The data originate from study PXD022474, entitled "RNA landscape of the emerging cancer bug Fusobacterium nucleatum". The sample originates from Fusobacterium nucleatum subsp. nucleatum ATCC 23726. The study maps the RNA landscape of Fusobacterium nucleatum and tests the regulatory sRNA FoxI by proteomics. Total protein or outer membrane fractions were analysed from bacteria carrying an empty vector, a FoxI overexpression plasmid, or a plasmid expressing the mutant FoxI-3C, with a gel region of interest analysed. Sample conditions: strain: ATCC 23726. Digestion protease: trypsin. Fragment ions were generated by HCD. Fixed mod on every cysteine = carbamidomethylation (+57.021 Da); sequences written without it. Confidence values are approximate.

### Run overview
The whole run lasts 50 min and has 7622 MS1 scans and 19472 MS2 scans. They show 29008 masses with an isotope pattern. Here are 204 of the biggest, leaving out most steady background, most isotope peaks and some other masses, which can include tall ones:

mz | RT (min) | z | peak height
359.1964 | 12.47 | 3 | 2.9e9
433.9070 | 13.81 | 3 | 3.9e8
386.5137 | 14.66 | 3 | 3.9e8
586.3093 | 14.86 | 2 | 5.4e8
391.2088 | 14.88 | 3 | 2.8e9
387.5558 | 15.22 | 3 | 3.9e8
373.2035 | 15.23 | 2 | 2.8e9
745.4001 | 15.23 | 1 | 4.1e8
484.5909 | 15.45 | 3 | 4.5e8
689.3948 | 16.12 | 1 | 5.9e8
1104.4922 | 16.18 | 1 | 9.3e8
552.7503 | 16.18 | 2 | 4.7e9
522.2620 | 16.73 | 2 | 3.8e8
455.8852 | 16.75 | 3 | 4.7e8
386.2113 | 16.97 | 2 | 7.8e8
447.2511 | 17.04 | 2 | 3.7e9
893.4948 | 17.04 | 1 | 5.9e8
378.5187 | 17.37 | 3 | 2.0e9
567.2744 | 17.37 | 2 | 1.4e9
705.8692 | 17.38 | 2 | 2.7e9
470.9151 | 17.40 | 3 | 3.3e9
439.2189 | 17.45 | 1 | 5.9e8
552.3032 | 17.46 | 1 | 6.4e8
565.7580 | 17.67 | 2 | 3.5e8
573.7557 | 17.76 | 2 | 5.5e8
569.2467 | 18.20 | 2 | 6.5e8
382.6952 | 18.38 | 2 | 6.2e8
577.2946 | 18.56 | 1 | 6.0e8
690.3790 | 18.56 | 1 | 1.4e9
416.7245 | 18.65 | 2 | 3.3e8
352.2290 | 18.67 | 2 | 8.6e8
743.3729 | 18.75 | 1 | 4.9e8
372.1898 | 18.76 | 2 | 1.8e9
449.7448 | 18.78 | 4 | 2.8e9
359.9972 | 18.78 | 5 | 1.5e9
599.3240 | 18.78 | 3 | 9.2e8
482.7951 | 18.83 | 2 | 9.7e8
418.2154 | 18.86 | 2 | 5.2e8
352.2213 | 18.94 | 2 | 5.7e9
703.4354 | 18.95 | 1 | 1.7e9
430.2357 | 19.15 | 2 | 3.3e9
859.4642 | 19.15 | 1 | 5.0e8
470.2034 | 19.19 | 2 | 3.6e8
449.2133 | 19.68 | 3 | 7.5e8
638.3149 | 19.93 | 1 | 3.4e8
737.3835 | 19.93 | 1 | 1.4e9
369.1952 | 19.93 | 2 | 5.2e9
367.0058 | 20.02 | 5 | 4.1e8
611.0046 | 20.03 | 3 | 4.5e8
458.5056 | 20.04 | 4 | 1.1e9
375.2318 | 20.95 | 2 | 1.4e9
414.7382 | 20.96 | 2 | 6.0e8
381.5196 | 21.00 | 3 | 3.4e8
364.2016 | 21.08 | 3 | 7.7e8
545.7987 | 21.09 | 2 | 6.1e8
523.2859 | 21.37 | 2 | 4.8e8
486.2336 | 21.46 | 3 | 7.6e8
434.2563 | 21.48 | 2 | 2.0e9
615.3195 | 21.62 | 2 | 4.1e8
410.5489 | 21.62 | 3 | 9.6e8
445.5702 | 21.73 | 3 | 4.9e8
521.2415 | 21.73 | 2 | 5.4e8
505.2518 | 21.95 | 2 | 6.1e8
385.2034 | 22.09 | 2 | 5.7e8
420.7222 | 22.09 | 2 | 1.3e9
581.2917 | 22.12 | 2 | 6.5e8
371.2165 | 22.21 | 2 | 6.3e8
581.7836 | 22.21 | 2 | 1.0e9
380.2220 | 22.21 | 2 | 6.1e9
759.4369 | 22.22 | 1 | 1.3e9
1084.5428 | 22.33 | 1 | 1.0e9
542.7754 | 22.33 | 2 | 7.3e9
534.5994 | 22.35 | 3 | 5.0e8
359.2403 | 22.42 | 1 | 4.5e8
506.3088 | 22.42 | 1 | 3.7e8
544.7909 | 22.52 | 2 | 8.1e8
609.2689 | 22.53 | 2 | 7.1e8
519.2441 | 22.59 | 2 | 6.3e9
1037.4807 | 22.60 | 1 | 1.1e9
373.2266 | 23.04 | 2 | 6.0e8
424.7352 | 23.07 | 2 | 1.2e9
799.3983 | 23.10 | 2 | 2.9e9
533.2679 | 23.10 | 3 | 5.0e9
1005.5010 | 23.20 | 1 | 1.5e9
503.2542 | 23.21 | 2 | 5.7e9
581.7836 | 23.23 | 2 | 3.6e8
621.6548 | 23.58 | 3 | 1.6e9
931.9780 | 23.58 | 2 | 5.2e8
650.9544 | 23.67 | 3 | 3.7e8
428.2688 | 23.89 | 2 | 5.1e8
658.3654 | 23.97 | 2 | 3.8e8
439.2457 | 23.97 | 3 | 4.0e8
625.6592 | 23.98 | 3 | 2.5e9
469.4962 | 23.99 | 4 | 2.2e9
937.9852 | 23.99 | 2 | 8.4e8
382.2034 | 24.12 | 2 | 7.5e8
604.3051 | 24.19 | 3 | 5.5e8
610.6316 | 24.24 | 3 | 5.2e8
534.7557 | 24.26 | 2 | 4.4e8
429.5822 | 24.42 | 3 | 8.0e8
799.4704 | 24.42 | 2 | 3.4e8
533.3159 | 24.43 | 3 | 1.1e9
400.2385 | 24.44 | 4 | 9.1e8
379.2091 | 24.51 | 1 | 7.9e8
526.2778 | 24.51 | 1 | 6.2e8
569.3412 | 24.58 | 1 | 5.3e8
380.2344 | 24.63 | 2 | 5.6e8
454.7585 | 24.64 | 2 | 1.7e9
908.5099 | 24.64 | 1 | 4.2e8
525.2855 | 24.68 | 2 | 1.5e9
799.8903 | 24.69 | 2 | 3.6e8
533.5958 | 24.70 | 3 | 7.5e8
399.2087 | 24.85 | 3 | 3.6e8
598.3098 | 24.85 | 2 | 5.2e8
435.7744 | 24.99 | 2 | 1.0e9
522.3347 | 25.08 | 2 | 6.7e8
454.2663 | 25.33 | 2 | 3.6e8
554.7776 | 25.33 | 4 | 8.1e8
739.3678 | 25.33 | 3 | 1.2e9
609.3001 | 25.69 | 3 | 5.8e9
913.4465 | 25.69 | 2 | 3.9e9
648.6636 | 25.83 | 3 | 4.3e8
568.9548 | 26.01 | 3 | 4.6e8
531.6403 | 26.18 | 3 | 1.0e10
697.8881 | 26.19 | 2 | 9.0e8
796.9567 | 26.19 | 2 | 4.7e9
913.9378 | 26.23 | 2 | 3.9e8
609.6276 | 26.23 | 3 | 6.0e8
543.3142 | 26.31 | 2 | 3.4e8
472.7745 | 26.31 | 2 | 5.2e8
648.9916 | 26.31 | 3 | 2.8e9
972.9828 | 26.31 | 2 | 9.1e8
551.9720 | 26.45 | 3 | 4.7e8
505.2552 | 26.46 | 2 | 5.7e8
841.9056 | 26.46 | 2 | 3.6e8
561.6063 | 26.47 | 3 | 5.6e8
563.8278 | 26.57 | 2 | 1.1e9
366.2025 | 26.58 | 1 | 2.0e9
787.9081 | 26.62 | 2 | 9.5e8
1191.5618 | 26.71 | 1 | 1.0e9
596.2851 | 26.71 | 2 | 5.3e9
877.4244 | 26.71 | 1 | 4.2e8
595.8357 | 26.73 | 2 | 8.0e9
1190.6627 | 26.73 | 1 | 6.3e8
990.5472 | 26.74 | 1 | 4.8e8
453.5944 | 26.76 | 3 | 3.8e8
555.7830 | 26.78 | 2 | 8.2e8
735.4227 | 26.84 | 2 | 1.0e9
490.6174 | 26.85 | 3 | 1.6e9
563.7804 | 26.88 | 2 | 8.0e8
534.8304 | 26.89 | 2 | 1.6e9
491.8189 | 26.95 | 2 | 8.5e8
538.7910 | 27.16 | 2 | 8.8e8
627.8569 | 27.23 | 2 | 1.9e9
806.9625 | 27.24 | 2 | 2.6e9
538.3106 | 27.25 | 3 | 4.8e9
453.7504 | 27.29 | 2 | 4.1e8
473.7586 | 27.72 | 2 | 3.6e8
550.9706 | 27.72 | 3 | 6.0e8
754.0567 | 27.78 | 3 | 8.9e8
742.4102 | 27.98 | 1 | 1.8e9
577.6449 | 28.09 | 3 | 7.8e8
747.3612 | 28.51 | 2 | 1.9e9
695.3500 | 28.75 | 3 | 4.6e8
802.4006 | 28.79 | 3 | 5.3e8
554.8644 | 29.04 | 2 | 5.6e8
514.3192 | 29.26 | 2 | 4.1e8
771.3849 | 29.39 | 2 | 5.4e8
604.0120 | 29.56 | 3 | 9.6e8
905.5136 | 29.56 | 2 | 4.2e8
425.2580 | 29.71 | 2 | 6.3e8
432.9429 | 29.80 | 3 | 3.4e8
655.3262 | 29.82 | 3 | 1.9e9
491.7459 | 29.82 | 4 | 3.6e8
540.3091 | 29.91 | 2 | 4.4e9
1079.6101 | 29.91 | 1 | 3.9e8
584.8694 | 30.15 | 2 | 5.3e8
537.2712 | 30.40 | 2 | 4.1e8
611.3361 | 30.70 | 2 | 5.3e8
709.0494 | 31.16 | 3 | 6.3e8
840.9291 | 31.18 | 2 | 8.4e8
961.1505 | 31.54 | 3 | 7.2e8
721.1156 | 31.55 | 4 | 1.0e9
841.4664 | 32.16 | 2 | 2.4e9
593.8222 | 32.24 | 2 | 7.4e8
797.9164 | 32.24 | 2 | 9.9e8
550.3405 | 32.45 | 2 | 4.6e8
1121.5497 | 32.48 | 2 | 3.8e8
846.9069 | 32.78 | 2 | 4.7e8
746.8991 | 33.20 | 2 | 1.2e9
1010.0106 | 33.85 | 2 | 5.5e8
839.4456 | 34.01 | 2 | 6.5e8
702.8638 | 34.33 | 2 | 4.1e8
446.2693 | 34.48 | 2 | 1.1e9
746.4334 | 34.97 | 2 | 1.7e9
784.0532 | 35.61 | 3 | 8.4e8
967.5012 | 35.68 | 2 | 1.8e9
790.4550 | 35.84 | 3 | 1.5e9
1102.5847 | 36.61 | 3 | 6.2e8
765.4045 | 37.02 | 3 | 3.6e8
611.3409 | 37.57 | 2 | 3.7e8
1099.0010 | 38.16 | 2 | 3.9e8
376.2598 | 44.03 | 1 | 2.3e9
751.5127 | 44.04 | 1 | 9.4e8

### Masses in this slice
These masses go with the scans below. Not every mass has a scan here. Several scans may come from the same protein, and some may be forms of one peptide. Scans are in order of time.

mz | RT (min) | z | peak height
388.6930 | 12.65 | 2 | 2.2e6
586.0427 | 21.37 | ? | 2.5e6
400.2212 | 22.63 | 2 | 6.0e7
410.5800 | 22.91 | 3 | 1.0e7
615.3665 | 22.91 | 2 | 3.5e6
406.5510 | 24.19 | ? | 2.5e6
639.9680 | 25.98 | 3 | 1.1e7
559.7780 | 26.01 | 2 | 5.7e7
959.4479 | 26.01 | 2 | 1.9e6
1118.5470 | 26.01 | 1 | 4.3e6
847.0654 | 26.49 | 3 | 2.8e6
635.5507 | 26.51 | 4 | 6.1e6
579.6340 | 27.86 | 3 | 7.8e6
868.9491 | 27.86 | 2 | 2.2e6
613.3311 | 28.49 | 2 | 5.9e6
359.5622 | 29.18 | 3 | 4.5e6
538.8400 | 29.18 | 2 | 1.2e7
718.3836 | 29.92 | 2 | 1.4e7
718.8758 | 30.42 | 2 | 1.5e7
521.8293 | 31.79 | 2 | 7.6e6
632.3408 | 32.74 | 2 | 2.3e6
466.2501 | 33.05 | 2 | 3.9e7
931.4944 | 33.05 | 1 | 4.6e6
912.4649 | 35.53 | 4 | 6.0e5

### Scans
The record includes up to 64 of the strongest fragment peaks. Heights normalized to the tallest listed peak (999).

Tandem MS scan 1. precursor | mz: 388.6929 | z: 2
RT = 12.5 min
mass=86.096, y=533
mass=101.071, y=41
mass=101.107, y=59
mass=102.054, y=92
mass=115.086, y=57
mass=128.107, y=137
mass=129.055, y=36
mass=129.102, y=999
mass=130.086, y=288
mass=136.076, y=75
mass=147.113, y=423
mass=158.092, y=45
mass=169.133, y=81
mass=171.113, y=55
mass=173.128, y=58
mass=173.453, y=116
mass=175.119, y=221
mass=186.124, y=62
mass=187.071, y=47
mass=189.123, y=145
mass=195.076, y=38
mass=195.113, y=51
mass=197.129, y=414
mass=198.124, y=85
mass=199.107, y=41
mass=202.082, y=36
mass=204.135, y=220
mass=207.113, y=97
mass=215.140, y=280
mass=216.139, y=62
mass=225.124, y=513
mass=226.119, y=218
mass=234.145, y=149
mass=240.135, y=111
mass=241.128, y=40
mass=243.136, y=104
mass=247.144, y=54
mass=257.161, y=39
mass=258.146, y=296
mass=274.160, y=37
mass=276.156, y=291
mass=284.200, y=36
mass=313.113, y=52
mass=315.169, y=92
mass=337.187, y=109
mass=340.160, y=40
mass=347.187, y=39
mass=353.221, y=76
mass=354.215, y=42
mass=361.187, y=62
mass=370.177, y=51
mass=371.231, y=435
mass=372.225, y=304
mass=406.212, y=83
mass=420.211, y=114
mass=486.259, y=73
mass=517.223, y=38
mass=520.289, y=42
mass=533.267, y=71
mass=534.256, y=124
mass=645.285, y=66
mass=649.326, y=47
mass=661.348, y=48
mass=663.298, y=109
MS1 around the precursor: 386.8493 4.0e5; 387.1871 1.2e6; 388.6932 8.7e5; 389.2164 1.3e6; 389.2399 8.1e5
Best match: IENSEGK
ID confidence: 85%
Alternative assignments: anything else [15%]
From: Cyclically-permuted mutarotase family protein (HMPREF0397_0509, D5RBC4)
Ions assigned:
y1 147.113
y2 204.135
y4 420.211
y5 534.256
y6 663.298
b2 243.136
y1-H2O 129.102
y1-NH3 130.086
y2-H2O 186.124
y3-H2O 315.169
y5-NH3 517.223
y6-H2O 645.285
b2-H2O 225.124
a2 215.140
imm. L/I 86.096
imm. K 101.107
imm. E 102.054

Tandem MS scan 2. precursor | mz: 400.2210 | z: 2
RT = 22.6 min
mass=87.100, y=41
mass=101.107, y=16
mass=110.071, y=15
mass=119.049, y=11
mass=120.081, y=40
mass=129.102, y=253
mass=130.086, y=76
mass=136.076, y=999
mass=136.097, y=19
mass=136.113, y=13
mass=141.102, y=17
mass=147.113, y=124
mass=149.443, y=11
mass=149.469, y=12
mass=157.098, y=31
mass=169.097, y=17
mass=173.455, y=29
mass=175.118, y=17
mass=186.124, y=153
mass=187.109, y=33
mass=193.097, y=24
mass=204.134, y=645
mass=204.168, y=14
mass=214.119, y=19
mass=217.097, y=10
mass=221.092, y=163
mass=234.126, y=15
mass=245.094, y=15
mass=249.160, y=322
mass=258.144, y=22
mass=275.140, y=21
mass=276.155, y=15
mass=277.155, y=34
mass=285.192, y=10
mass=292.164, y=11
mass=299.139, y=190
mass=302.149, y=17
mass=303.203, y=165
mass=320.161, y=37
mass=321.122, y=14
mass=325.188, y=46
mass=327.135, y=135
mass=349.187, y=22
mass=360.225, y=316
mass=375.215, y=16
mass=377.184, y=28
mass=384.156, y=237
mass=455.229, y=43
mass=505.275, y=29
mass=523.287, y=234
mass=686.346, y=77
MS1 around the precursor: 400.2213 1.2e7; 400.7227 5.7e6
Best match: IYYGVGK
ID confidence: 99%
From: Cyclically-permuted mutarotase family protein (HMPREF0397_0509, D5RBC4)
Ions assigned:
y1 147.113
y2 204.134
y3 303.203
y4 360.225
y5 523.287
y6 686.346
b2 277.155
y1-H2O 129.102
y1-NH3 130.086
y2-H2O 186.124
y2-NH3 187.109
y3-H2O 285.192
a2 249.160
int GV 157.098
int YG-CO 193.097
int GVG 214.119
int YG 221.092
int YY-CO 299.139
int YGV 320.161
int YY 327.135
int YGVG 377.184
int YYG 384.156
imm. K 101.107
imm. Y 136.076

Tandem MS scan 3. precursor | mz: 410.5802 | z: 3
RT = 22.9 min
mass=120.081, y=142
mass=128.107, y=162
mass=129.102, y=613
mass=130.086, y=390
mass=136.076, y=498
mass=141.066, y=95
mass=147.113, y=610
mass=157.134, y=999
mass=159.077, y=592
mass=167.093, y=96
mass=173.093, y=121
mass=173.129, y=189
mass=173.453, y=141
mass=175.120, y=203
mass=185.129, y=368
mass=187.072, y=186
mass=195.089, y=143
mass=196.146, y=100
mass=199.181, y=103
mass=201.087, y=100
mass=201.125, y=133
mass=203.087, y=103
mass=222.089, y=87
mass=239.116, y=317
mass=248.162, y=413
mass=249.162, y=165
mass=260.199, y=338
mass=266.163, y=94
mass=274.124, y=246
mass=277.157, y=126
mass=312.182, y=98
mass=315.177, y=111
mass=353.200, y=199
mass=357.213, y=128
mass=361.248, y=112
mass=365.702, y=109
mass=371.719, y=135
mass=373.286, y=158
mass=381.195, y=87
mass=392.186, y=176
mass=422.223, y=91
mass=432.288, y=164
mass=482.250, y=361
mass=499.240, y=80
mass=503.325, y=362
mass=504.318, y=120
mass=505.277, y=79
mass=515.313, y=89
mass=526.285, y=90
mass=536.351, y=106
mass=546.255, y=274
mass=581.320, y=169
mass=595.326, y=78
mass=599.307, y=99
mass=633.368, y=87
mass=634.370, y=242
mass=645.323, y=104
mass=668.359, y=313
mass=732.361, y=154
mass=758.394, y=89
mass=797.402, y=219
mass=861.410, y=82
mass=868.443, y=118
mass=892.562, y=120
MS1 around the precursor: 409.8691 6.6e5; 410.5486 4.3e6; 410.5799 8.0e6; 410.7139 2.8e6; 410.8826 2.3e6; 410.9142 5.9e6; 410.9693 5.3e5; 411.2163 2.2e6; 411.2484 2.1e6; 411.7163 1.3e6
Best match: VTHKDLYLLK
ID confidence: 99%
From: Cyclically-permuted mutarotase family protein (HMPREF0397_0509, D5RBC4)
Ions assigned:
y1 147.113
y2 260.199
y3 373.286
y4 536.351
y7 892.562
y8++ 515.313
b2 201.125
y1-H2O 129.102
y1-NH3 130.086
a2 173.129
int DLY 392.186
int LYLL 503.325
imm. Y 136.076

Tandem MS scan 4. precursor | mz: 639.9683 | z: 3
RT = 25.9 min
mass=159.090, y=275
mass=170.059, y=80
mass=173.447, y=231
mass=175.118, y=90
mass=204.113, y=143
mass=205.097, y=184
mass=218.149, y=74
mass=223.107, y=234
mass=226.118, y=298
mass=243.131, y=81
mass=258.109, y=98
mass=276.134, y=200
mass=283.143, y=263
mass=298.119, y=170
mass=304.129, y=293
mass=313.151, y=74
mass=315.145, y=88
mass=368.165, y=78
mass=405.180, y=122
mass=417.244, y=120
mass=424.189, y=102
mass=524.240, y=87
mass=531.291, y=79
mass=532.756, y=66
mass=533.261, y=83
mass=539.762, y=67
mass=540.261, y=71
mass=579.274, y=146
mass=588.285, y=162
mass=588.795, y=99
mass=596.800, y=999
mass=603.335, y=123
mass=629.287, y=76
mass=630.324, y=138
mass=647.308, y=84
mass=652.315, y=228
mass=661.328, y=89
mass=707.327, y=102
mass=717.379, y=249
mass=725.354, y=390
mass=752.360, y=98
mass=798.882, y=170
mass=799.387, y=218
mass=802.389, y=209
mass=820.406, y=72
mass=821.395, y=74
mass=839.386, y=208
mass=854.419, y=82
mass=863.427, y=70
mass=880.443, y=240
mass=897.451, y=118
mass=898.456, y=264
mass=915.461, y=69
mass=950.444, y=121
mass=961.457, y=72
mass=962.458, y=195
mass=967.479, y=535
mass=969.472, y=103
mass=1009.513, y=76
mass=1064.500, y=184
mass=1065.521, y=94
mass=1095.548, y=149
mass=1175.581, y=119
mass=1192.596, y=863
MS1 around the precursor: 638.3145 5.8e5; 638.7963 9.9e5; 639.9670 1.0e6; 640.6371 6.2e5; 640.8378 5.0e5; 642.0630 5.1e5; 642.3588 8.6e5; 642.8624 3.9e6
Best match: ASYFGAEPQSYNWNRK
ID confidence: 99%
From: Cyclically-permuted mutarotase family protein (HMPREF0397_0509, D5RBC4)
Ions assigned:
y4 603.335
y5 717.379
y6 880.443
y7 967.479
y8 1095.548
y9 1192.596
y9++ 596.800
y10++ 661.328
y12++ 725.354
y13++ 798.882
y6-NH3 863.427
y7-NH3 950.444
y8-NH3++ 539.762
y9-NH3 1175.581
y9-NH3++ 588.285
y10-H2O++ 652.315
b3-H2O 304.129
int FG 205.097
int PQ 226.118
int GAE 258.109
int FGA 276.134
int PQS 313.151
int YFG 368.165
int FGAE 405.180
imm. W 159.090
y8-NH3++ iso1 540.261
y13++ iso1 799.387

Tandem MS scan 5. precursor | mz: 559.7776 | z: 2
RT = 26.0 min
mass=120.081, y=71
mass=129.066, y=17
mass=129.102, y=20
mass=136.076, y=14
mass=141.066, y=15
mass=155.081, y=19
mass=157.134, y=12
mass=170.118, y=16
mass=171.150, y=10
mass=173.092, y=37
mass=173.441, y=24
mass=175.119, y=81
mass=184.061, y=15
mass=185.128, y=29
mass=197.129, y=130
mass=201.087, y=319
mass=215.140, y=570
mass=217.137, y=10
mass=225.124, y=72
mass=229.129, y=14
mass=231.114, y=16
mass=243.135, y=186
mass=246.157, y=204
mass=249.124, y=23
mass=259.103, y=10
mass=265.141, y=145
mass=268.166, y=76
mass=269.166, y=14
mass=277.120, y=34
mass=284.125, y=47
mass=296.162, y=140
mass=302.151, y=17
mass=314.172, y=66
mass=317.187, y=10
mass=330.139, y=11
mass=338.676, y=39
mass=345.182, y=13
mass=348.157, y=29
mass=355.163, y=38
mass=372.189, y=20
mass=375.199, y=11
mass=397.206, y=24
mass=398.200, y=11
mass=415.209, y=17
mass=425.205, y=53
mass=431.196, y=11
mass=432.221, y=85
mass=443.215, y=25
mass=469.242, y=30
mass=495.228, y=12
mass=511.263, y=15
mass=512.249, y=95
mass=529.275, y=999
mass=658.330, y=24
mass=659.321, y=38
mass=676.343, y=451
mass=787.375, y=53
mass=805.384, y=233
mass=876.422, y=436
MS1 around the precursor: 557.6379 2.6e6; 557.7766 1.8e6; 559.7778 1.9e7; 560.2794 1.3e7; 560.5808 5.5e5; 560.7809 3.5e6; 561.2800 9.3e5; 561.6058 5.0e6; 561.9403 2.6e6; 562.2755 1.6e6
Best match: ELAEFPGEAR
ID confidence: 99%
From: Cyclically-permuted mutarotase family protein (HMPREF0397_0509, D5RBC4)
Ions assigned:
y1 175.119
y2 246.157
y3 375.199
y4 432.221
y5 529.275
y5++ 265.141
y6 676.343
y6++ 338.676
y7 805.384
y8 876.422
b2 243.135
b3 314.172
b4 443.215
y2-NH3 229.129
y5-H2O 511.263
y5-NH3 512.249
y6-H2O 658.330
y6-NH3 659.321
y7-H2O 787.375
b2-H2O 225.124
b3-H2O 296.162
b4-H2O 425.205
a2 215.140
int PG 155.081
int LA-CO 157.134
int AE-CO 173.092
int LA 185.128
int AE 201.087
int EF-CO 249.124
int EF 277.120
int PGE 284.125
int FPG 302.151
int AEF 348.157
int PGEA 355.163
int EFPG 431.196
imm. F 120.081

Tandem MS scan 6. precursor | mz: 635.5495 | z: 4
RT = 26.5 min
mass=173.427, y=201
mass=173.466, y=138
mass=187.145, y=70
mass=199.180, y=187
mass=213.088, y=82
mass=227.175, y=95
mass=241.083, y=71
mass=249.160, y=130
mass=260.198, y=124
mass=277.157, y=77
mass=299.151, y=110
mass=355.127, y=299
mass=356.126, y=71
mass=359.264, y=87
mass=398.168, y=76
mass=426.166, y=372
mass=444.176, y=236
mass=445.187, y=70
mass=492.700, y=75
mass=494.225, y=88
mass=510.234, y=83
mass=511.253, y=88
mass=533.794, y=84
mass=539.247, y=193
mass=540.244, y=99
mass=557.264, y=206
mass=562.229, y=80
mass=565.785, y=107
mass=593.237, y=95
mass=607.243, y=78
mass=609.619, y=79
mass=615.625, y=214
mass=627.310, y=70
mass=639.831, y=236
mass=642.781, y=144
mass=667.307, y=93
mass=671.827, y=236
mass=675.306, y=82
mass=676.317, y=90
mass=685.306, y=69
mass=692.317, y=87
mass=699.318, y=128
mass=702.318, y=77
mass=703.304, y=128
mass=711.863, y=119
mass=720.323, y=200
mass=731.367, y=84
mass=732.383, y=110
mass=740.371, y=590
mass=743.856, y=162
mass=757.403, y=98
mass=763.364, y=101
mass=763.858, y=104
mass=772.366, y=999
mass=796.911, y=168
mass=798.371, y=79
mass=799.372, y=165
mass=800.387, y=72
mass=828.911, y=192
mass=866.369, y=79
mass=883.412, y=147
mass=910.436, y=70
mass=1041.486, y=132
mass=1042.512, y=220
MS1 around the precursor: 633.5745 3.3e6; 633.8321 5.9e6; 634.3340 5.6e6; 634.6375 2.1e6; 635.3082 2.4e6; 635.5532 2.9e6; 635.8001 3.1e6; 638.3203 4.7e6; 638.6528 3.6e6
Best match: EENAIYYLGGSPDSEHM(+15.99)RDVLK
ID confidence: 99%
From: Cyclically-permuted mutarotase family protein (HMPREF0397_0509, D5RBC4)
Ions assigned:
y2 260.198
y3 359.264
y9++ 565.785
y11++ 671.827
y13++ 743.856
y14++ 772.366
y15++ 828.911
y16++ 910.436
b4 444.176
b5 557.264
b6 720.323
b21+++ 798.371
y11-CH4SO++ 639.831
y14-CH4SO++ 740.371
y14-H2O++ 763.364
y14-NH3++ 763.858
y15-CH4SO++ 796.911
b2-H2O 241.083
b3-H2O 355.127
b4-H2O 426.166
b5-H2O 539.247
b6-H2O 702.318
b6-NH3 703.304
b7-NH3 866.369
int PD 213.088
int IY-CO 249.160
int IY 277.157

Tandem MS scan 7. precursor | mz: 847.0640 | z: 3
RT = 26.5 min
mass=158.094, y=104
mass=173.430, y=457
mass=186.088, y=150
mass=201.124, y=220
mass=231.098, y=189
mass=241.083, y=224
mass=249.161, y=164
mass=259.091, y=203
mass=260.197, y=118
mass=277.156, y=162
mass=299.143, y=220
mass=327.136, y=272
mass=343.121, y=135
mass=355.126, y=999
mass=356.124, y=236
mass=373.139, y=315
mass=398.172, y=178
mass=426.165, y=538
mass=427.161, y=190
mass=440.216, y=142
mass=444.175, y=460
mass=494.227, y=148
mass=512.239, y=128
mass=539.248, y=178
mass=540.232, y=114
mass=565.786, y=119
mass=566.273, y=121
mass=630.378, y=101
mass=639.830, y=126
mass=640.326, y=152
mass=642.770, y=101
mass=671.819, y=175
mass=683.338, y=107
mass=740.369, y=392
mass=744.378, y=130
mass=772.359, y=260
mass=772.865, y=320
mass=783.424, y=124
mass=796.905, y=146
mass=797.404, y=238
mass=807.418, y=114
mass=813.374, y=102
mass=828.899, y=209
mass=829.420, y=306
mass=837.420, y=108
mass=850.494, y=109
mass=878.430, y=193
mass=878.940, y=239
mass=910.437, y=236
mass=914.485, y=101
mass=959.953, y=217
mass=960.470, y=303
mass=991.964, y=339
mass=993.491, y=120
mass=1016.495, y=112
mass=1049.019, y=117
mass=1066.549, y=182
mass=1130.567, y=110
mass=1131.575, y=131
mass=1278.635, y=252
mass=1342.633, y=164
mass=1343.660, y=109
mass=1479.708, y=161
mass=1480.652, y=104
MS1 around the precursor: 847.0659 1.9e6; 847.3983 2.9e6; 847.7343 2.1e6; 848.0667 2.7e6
The same neutral mass as scan 6, in a different charge state and at about the same time. Shared peaks include scan 6's b4, y2, y9++, y11++, y14++, y15++ and y16++.
Best match: EENAIYYLGGSPDSEHM(+15.99)RDVLK
ID confidence: 99%
From: Cyclically-permuted mutarotase family protein (HMPREF0397_0509, D5RBC4)
Ions assigned:
y2 260.197
y7 914.485
y9 1130.567
y9++ 565.786
y11 1342.633
y11++ 671.819
y14++ 772.359
y15++ 828.899
y16++ 910.437
y17++ 991.964
b2 259.091
b3 373.139
b4 444.175
y11-CH4SO 1278.635
y14-CH4SO 1479.708
y15-CH4SO++ 796.905
y16-CH4SO++ 878.430
b2-H2O 241.083
b3-H2O 355.126
b4-H2O 426.165
b5-H2O 539.248
b5-NH3 540.232
a2 231.098
int IYY 440.216
y14++ iso1 772.865
y15-CH4SO++ iso1 797.404
y9 iso1 1131.575

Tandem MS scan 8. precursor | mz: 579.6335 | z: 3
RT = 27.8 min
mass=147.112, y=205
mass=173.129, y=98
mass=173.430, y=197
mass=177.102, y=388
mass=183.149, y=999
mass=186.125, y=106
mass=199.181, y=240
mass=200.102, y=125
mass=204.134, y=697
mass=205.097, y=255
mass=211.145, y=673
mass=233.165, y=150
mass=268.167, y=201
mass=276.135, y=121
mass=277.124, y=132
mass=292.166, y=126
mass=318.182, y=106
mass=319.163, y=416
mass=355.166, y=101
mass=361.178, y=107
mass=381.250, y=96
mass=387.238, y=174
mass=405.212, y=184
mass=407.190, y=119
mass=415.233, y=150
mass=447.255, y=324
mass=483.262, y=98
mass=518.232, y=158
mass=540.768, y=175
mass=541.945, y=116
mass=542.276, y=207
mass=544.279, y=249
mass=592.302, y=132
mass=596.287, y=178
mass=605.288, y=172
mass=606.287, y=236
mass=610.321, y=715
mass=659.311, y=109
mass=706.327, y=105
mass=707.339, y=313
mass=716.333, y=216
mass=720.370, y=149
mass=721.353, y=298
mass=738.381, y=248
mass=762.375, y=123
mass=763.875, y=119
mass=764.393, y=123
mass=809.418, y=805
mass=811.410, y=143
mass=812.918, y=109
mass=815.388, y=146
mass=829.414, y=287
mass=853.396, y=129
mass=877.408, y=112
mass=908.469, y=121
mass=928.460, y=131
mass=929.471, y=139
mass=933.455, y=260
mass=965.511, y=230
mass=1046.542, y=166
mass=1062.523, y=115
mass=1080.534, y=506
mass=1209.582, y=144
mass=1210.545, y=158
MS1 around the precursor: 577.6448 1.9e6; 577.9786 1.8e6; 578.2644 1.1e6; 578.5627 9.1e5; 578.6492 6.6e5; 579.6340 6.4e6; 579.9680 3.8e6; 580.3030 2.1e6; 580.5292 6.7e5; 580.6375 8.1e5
Best match: LPLGFEN(+0.98)GVAQYKDGK
ID confidence: 99%
From: Cyclically-permuted mutarotase family protein (HMPREF0397_0509, D5RBC4)
Ions assigned:
y1 147.112
y2 204.134
y3 319.163
y4 447.255
y5 610.321
y6 738.381
y7 809.418
y7++ 405.212
y8 908.469
y9 965.511
y9++ 483.262
y10 1080.534
y10++ 540.768
y11 1209.582
y11++ 605.288
y13++ 707.339
y14++ 763.875
b2 211.145
b4 381.250
b8 829.414
b9 928.460
y2-H2O 186.125
y5-H2O 592.302
y6-H2O 720.370
y6-NH3 721.353
y6-NH3++ 361.178
y10-H2O 1062.523
y11-H2O++ 596.287
b8-H2O 811.410
a2 183.149
int GF-CO 177.102
int AQ 200.102
int GF 205.097
int PLG 268.167
int YK 292.166
int LGF 318.182
int YKD 407.190
int PLGF 415.233
int PLGFE 544.279
b9 iso1 929.471

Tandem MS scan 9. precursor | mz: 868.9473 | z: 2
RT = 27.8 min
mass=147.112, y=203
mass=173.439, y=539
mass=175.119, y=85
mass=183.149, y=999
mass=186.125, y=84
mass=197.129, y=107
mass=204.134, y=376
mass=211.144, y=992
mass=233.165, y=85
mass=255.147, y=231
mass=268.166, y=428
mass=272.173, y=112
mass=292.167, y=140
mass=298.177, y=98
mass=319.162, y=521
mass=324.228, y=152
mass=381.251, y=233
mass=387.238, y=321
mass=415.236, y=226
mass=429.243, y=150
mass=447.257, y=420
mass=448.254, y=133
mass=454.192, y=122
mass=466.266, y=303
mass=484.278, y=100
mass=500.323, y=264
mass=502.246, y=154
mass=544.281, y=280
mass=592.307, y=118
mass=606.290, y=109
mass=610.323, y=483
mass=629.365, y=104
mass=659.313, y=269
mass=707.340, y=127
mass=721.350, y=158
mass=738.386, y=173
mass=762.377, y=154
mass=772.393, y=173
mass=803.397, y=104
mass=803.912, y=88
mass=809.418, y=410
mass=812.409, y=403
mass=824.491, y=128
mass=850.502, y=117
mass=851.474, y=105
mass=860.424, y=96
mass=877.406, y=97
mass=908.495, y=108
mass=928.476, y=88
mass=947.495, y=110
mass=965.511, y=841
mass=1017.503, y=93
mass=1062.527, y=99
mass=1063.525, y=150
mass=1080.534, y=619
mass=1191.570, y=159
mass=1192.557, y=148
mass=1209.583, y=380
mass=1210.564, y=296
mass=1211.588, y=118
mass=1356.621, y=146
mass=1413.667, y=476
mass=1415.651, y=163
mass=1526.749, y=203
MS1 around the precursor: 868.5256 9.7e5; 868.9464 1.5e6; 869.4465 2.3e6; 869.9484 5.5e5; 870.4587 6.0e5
The same neutral mass as scan 8, at another charge and at about the same time. The peaks in common include scan 8's y4, y5, y6, y7, y9, y10, y11 and y13++.
Best match: LPLGFEN(+0.98)GVAQYKDGK
ID confidence: 99%
From: Cyclically-permuted mutarotase family protein (HMPREF0397_0509, D5RBC4)
Ions assigned:
y1 147.112
y2 204.134
y3 319.162
y4 447.257
y5 610.323
y6 738.386
y7 809.418
y8 908.495
y9 965.511
y10 1080.534
y11 1209.583
y12 1356.621
y13 1413.667
y13++ 707.340
y14 1526.749
y15++ 812.409
b2 211.144
b3 324.228
b4 381.251
b7 772.393
b9 928.476
y2-H2O 186.125
y4-H2O 429.243
y5-H2O 592.307
y6-NH3 721.350
y9-H2O 947.495
y10-H2O 1062.527
y10-NH3 1063.525
y11-H2O 1191.570
y11-NH3 1192.557
y15-H2O++ 803.397
a2 183.149
precursor-NH3++ 860.424
int PLG 268.166
int YK 292.167
int PLGF 415.236
int PLGFE 544.281

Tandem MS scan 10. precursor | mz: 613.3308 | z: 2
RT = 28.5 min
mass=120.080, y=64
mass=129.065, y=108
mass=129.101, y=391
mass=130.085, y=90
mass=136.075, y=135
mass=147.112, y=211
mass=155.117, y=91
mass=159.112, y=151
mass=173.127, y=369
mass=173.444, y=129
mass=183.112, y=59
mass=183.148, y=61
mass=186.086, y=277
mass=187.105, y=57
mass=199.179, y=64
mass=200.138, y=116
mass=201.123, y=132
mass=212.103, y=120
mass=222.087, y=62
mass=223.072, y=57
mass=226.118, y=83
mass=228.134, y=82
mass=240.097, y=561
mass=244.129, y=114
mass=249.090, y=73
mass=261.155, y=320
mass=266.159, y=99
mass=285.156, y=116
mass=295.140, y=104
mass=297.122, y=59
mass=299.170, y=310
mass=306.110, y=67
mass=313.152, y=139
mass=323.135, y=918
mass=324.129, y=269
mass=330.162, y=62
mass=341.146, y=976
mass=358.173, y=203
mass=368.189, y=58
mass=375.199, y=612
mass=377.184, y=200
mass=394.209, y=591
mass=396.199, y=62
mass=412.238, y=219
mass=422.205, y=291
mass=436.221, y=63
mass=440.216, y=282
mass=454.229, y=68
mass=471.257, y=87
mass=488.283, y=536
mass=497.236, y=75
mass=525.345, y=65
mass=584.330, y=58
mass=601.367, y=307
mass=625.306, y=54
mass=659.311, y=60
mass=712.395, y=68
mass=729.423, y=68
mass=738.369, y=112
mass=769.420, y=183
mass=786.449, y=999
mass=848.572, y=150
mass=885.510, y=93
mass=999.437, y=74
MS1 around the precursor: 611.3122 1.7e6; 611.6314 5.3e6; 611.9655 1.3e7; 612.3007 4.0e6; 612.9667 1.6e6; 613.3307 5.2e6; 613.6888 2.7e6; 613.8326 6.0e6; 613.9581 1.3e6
Best match: (-17.03)-QQTVGQILNNK
ID confidence: 99%
From: Cyclically-permuted mutarotase family protein (HMPREF0397_0509, D5RBC4)
Ions assigned:
y1 147.112
y2 261.155
y3 375.199
y4 488.283
y5 601.367
y6 729.423
y7 786.449
y8 885.510
b2 240.097
b3 341.146
b4 440.216
b5 497.236
b6 625.306
b7 738.369
y1-H2O 129.101
y1-NH3 130.085
y2-NH3 244.129
y3-NH3 358.173
y4-NH3 471.257
y5-NH3 584.330
y6-NH3 712.395
y7-NH3 769.420
b2-H2O 222.087
b2-NH3 223.072
b3-H2O 323.135
b4-H2O 422.205
a2 212.103
a3 313.152
int TV-CO 173.127
int TV-H2O 183.112
int GQ 186.086
int LN-CO 200.138
int TV 201.123
int LN 228.134
int VGQ 285.156
int GQI 299.170

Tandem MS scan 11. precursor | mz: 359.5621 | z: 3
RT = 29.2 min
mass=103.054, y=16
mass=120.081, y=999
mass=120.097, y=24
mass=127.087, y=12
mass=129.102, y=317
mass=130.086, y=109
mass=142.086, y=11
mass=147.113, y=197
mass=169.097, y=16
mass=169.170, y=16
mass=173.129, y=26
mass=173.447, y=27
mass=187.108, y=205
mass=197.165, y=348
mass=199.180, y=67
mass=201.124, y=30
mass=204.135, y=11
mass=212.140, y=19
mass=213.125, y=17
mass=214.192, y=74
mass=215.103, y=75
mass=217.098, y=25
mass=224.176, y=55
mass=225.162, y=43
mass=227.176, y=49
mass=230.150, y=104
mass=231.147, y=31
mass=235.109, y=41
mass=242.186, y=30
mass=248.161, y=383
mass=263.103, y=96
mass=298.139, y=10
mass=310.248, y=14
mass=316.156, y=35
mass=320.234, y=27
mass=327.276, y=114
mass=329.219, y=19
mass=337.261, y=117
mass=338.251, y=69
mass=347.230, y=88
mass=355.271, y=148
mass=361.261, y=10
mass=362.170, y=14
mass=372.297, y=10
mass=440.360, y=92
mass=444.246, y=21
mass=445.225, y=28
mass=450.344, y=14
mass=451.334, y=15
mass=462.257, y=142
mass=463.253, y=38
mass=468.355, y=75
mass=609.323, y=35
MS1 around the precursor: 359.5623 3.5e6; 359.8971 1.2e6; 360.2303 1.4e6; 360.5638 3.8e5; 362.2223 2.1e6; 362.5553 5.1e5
Best match: KILIFDVTK
ID confidence: 99%
From: Cyclically-permuted mutarotase family protein (HMPREF0397_0509, D5RBC4)
Ions assigned:
y1 147.113
y2 248.161
y3 347.230
y4 462.257
y5 609.323
b2 242.186
b3 355.271
b4 468.355
y1-H2O 129.102
y1-NH3 130.086
y2-H2O 230.150
y3-H2O 329.219
y4-H2O 444.246
b2-H2O 224.176
b2-NH3 225.162
b3-H2O 337.261
b4-H2O 450.344
a2 214.192
a3 327.276
a4 440.360
int VT-CO 173.129
int DV-CO 187.108
int IL-CO 199.180
int VT 201.124
int DV 215.103
int IL 227.176
int FD-CO 235.109
int FD 263.103
int FDV 362.170
imm. F 120.081

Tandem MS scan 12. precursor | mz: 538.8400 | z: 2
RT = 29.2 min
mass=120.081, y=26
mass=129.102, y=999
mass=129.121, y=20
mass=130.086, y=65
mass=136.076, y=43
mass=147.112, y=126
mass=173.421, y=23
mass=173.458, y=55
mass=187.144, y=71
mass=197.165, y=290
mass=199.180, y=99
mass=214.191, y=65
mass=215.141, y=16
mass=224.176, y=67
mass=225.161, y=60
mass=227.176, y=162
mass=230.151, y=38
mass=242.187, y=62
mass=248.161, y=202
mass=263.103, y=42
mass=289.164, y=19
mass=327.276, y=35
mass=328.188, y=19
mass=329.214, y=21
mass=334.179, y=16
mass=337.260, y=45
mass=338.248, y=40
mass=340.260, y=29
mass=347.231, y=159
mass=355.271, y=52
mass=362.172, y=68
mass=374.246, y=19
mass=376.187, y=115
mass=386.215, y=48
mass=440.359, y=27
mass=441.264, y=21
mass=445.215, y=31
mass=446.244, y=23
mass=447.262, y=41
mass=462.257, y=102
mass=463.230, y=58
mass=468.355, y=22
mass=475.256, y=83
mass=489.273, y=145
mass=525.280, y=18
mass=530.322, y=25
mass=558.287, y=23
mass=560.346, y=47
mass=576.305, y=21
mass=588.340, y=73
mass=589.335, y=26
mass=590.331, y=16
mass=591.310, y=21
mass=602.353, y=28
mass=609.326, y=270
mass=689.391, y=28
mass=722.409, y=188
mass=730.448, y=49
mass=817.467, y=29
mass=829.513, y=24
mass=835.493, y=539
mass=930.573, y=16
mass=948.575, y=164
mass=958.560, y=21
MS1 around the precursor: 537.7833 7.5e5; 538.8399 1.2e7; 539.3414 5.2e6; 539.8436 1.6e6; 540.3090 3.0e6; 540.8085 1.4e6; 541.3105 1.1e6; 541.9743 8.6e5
Same neutral mass as scan 11, at another charge and at about the same time. Shared peaks include that scan's b2, b3, b4, y1, y2, y3, y4 and y5.
Best match: KILIFDVTK
ID confidence: 99%
From: Cyclically-permuted mutarotase family protein (HMPREF0397_0509, D5RBC4)
Ions assigned:
y1 147.112
y2 248.161
y3 347.231
y4 462.257
y5 609.326
y6 722.409
y7 835.493
y8 948.575
b2 242.187
b3 355.271
b4 468.355
b6 730.448
b7 829.513
b8 930.573
y1-H2O 129.102
y1-NH3 130.086
y2-H2O 230.151
y3-H2O 329.214
y5-H2O 591.310
b2-H2O 224.176
b2-NH3 225.161
b3-H2O 337.260
b3-NH3 338.248
a2 214.191
a3 327.276
a4 440.359
precursor-NH3++ 530.322
int IL-CO 199.180
int IL 227.176
int FD 263.103
int ILI 340.260
int FDV 362.172
int LIF 374.246
int IFD 376.187
int IFDV 475.256
int LIFD 489.273
imm. F 120.081

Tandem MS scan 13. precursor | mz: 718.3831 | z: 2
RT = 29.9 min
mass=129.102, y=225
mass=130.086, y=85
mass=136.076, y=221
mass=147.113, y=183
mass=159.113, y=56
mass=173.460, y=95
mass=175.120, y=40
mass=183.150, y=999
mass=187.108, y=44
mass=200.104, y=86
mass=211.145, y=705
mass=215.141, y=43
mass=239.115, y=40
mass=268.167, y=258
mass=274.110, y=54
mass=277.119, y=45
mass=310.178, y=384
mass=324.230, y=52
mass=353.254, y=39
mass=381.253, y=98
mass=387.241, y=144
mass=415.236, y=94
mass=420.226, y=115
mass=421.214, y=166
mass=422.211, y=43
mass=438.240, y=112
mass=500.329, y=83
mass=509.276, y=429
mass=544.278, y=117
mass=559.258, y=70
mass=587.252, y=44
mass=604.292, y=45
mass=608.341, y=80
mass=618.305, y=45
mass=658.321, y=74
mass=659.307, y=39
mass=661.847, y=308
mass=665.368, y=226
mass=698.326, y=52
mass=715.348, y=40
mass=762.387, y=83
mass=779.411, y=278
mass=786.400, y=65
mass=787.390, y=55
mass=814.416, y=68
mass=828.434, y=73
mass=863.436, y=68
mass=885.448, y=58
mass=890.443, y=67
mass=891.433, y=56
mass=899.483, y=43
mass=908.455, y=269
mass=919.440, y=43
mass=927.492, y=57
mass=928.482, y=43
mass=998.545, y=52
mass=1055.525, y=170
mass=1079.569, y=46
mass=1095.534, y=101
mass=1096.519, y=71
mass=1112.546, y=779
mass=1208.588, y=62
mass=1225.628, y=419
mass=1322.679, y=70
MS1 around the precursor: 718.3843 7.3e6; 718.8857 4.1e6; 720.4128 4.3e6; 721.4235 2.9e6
Against scan 8, the neutral mass is about 301.13 Da lighter. Shared peaks include that scan's b2, b4 and y1. Shifted by that mass: that scan's y10 to 779.411 (y7 here), y11 to 908.455 (y8 here).
Best match: LPLGFENGVAQYK
ID confidence: 99%
From: Cyclically-permuted mutarotase family protein (HMPREF0397_0509, D5RBC4)
Ions assigned:
y1 147.113
y2 310.178
y3 438.240
y4 509.276
y5 608.341
y6 665.368
y7 779.411
y8 908.455
y9 1055.525
y10 1112.546
y11 1225.628
y12 1322.679
y12++ 661.847
b2 211.145
b3 324.230
b4 381.253
b8 828.434
b9 927.492
b10 998.545
y1-H2O 129.102
y1-NH3 130.086
y3-H2O 420.226
y3-NH3 421.214
y7-NH3 762.387
y8-H2O 890.443
y8-NH3 891.433
y10-NH3 1095.534
a2 183.150
int AQ 200.104
int PLG 268.167
int FE 277.119
int PLGF 415.236
int PLGFE 544.278
int PLGFEN 658.321
imm. Y 136.076

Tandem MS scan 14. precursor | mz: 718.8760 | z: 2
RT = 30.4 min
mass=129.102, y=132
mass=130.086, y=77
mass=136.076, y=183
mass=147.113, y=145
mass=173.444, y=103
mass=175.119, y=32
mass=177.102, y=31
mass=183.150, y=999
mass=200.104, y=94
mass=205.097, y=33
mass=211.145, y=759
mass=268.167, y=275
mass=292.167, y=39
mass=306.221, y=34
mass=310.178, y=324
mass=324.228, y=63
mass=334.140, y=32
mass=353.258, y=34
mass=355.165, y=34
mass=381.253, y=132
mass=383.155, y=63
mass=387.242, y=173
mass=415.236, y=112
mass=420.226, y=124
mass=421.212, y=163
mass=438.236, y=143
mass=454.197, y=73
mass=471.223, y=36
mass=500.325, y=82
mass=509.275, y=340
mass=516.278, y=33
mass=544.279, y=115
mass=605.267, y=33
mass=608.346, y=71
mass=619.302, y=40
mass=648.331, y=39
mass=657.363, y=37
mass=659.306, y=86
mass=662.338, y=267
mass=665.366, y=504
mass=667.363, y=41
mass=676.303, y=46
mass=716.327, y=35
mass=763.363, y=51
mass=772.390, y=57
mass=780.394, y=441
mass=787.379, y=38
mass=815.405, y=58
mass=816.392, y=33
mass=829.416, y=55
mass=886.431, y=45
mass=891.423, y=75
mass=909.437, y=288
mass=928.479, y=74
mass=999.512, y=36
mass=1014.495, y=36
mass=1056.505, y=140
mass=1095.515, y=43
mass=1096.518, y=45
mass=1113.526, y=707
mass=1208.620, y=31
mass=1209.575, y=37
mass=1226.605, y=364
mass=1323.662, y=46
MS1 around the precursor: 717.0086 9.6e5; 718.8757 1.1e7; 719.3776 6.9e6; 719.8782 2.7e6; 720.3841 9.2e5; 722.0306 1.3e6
Against scan 13, this peptide measures about 0.99 Da heavier. Recurring here: that scan's b3, b4, y1, y2, y3, y4, y5 and y6. Moved by the same mass: scan 13's b8 to 829.416, b9 to 928.479, b10 to 999.512, y7 to 780.394, y8 to 909.437.
Best match: LPLGFEN(+0.98)GVAQYK
ID confidence: 99%
From: Cyclically-permuted mutarotase family protein (HMPREF0397_0509, D5RBC4)
Ions assigned:
y1 147.113
y2 310.178
y3 438.236
y4 509.275
y5 608.346
y6 665.366
y7 780.394
y8 909.437
y9 1056.505
y10 1113.526
y11 1226.605
y12 1323.662
y12++ 662.338
b2 211.145
b3 324.228
b4 381.253
b6 657.363
b7 772.390
b8 829.416
b9 928.479
b10 999.512
y1-H2O 129.102
y1-NH3 130.086
y2-H2O 292.167
y3-H2O 420.226
y3-NH3 421.212
y6-NH3 648.331
y7-NH3 763.363
y8-H2O 891.423
y10-H2O 1095.515
y11-NH3 1209.575
b3-H2O 306.221
a2 183.150
a4 353.258
int GF-CO 177.102
int AQ 200.104
int GF 205.097
int PLG 268.167
int GFE 334.140
int PLGF 415.236
int PLGFE 544.279
int PLGFEN(+0.98) 659.306
imm. Y 136.076
y10-H2O iso1 1096.518

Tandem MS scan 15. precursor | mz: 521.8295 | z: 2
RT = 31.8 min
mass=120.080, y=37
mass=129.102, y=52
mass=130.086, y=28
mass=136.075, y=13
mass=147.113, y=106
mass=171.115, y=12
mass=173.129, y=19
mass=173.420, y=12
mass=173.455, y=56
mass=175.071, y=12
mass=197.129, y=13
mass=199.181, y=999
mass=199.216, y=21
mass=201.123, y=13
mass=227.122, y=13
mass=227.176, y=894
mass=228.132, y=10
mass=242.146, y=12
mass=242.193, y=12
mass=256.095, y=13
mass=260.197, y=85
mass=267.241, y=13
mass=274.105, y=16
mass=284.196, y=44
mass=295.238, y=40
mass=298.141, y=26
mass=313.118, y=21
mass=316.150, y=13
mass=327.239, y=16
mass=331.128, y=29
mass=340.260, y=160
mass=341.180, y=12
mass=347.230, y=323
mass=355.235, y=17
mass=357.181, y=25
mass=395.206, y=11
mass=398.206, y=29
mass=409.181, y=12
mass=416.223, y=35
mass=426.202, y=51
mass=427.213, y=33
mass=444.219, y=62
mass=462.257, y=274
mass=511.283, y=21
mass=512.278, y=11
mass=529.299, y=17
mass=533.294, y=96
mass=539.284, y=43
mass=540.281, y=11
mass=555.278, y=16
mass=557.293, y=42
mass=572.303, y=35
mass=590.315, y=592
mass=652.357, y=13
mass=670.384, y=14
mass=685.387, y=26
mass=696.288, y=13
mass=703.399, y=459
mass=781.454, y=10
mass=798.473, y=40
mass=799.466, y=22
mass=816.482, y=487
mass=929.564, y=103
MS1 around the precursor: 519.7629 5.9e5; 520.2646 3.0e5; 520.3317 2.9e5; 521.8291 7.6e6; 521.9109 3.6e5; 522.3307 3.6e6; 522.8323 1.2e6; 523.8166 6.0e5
Best match: ILLLGAN(+0.98)SIK
ID confidence: 99%
From: Cyclically-permuted mutarotase family protein (HMPREF0397_0509, D5RBC4)
Ions assigned:
y1 147.113
y2 260.197
y3 347.230
y4 462.257
y5 533.294
y6 590.315
y7 703.399
y8 816.482
y9 929.564
b2 227.176
b3 340.260
y1-H2O 129.102
y1-NH3 130.086
y6-H2O 572.303
y7-H2O 685.387
y8-H2O 798.473
a2 199.181
int LG 171.115
int SI-CO 173.129
int SI 201.123
int AN(+0.98)S-H2O 256.095
int AN(+0.98)S 274.105
int LLG 284.196
int N(+0.98)SI-H2O 298.141
int N(+0.98)SI 316.150
int LLGA 355.235

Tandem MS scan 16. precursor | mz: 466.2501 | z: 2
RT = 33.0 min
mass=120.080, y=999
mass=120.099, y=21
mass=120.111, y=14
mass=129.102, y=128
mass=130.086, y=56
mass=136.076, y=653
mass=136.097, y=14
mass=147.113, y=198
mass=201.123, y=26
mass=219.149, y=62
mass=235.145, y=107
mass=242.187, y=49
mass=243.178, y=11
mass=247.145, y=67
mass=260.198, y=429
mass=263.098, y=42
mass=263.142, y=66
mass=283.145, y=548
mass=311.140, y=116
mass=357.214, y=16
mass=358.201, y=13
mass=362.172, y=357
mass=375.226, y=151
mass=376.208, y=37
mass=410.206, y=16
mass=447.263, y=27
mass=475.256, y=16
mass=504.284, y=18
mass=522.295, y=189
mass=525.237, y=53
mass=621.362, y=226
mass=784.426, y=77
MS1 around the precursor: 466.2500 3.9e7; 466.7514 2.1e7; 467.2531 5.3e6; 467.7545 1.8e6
Best match: FYVFDLK
ID confidence: 99%
From: Cyclically-permuted mutarotase family protein (HMPREF0397_0509, D5RBC4)
Ions assigned:
y1 147.113
y2 260.198
y3 375.226
y4 522.295
y5 621.362
y6 784.426
b2 311.140
b3 410.206
y1-H2O 129.102
y1-NH3 130.086
y2-H2O 242.187
y3-H2O 357.214
y3-NH3 358.201
y4-H2O 504.284
a2 283.145
int VF-CO 219.149
int YV-CO 235.145
int VF 247.145
int YV 263.142
int VFD 362.172
int VFDL 475.256
int YVFD 525.237
imm. F 120.080
imm. Y 136.076

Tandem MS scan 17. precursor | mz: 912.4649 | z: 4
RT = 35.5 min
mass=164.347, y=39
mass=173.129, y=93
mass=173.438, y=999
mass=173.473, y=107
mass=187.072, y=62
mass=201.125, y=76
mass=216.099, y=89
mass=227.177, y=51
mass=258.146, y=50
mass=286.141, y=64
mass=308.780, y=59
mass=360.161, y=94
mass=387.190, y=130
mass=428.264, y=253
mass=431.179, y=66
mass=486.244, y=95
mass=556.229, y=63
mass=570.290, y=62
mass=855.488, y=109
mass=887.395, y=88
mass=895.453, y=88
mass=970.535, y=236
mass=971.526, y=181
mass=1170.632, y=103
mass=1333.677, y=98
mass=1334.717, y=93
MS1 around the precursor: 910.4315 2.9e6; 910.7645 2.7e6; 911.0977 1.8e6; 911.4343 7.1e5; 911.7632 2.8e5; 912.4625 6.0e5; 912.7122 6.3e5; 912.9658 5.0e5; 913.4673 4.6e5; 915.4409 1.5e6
Best match: SIGEVPFDAPCGAALLLM(+15.99)NNNIYSIN(+0.98)GEIKPGVR
ID confidence: 60%
Alternative assignments: anything else [40%]
From: Cyclically-permuted mutarotase family protein (HMPREF0397_0509, D5RBC4), if the peptide is right
Ions assigned:
y4 428.264
y9 970.535
b2 201.125
b3 258.146
b4 387.190
a2 173.129
int GEV 286.141

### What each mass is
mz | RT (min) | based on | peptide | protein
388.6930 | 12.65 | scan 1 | IENSEGK | Cyclically-permuted mutarotase family protein (D5RBC4)
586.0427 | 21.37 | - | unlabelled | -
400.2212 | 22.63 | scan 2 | IYYGVGK | Cyclically-permuted mutarotase family protein (D5RBC4)
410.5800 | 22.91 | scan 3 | VTHKDLYLLK | Cyclically-permuted mutarotase family protein (D5RBC4)
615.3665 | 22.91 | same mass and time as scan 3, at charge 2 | VTHKDLYLLK | Cyclically-permuted mutarotase family protein (D5RBC4)
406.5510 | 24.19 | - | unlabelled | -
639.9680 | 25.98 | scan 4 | ASYFGAEPQSYNWNRK | Cyclically-permuted mutarotase family protein (D5RBC4)
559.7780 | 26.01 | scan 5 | ELAEFPGEAR | Cyclically-permuted mutarotase family protein (D5RBC4)
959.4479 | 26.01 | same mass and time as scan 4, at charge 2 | ASYFGAEPQSYNWNRK | Cyclically-permuted mutarotase family protein (D5RBC4)
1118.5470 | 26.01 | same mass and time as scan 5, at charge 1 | ELAEFPGEAR | Cyclically-permuted mutarotase family protein (D5RBC4)
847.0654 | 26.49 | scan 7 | EENAIYYLGGSPDSEHM(+15.99)RDVLK | Cyclically-permuted mutarotase family protein (D5RBC4)
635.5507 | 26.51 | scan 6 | EENAIYYLGGSPDSEHM(+15.99)RDVLK | Cyclically-permuted mutarotase family protein (D5RBC4)
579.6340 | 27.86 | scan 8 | LPLGFEN(+0.98)GVAQYKDGK | Cyclically-permuted mutarotase family protein (D5RBC4)
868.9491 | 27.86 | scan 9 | LPLGFEN(+0.98)GVAQYKDGK | Cyclically-permuted mutarotase family protein (D5RBC4)
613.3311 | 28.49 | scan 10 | (-17.03)-QQTVGQILNNK | Cyclically-permuted mutarotase family protein (D5RBC4)
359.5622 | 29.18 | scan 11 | KILIFDVTK | Cyclically-permuted mutarotase family protein (D5RBC4)
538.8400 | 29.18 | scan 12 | KILIFDVTK | Cyclically-permuted mutarotase family protein (D5RBC4)
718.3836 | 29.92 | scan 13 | LPLGFENGVAQYK | Cyclically-permuted mutarotase family protein (D5RBC4)
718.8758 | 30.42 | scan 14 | LPLGFEN(+0.98)GVAQYK | Cyclically-permuted mutarotase family protein (D5RBC4)
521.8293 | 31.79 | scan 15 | ILLLGAN(+0.98)SIK | Cyclically-permuted mutarotase family protein (D5RBC4)
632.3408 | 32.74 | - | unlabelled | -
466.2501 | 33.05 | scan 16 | FYVFDLK | Cyclically-permuted mutarotase family protein (D5RBC4)
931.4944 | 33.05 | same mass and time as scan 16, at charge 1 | FYVFDLK | Cyclically-permuted mutarotase family protein (D5RBC4)
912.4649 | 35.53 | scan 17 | SIGEVPFDAPCGAALLLM(+15.99)NNNIYSIN(+0.98)GEIKPGVR (uncertain) | Cyclically-permuted mutarotase family protein (D5RBC4), if the peptide is right

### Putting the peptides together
- Scans 1, 2, 3, 4, 5, 6, 7, 8, 9, 10, 11, 12, 13, 14, 15 and 16: 12 peptides of Cyclically-permuted mutarotase family protein (HMPREF0397_0509, D5RBC4). These scans cover residues 83-92, 120-141, 157-186, 193-199, 205-225, 263-272 and 309-332 of its 382 residues. Scan 17 may belong here too.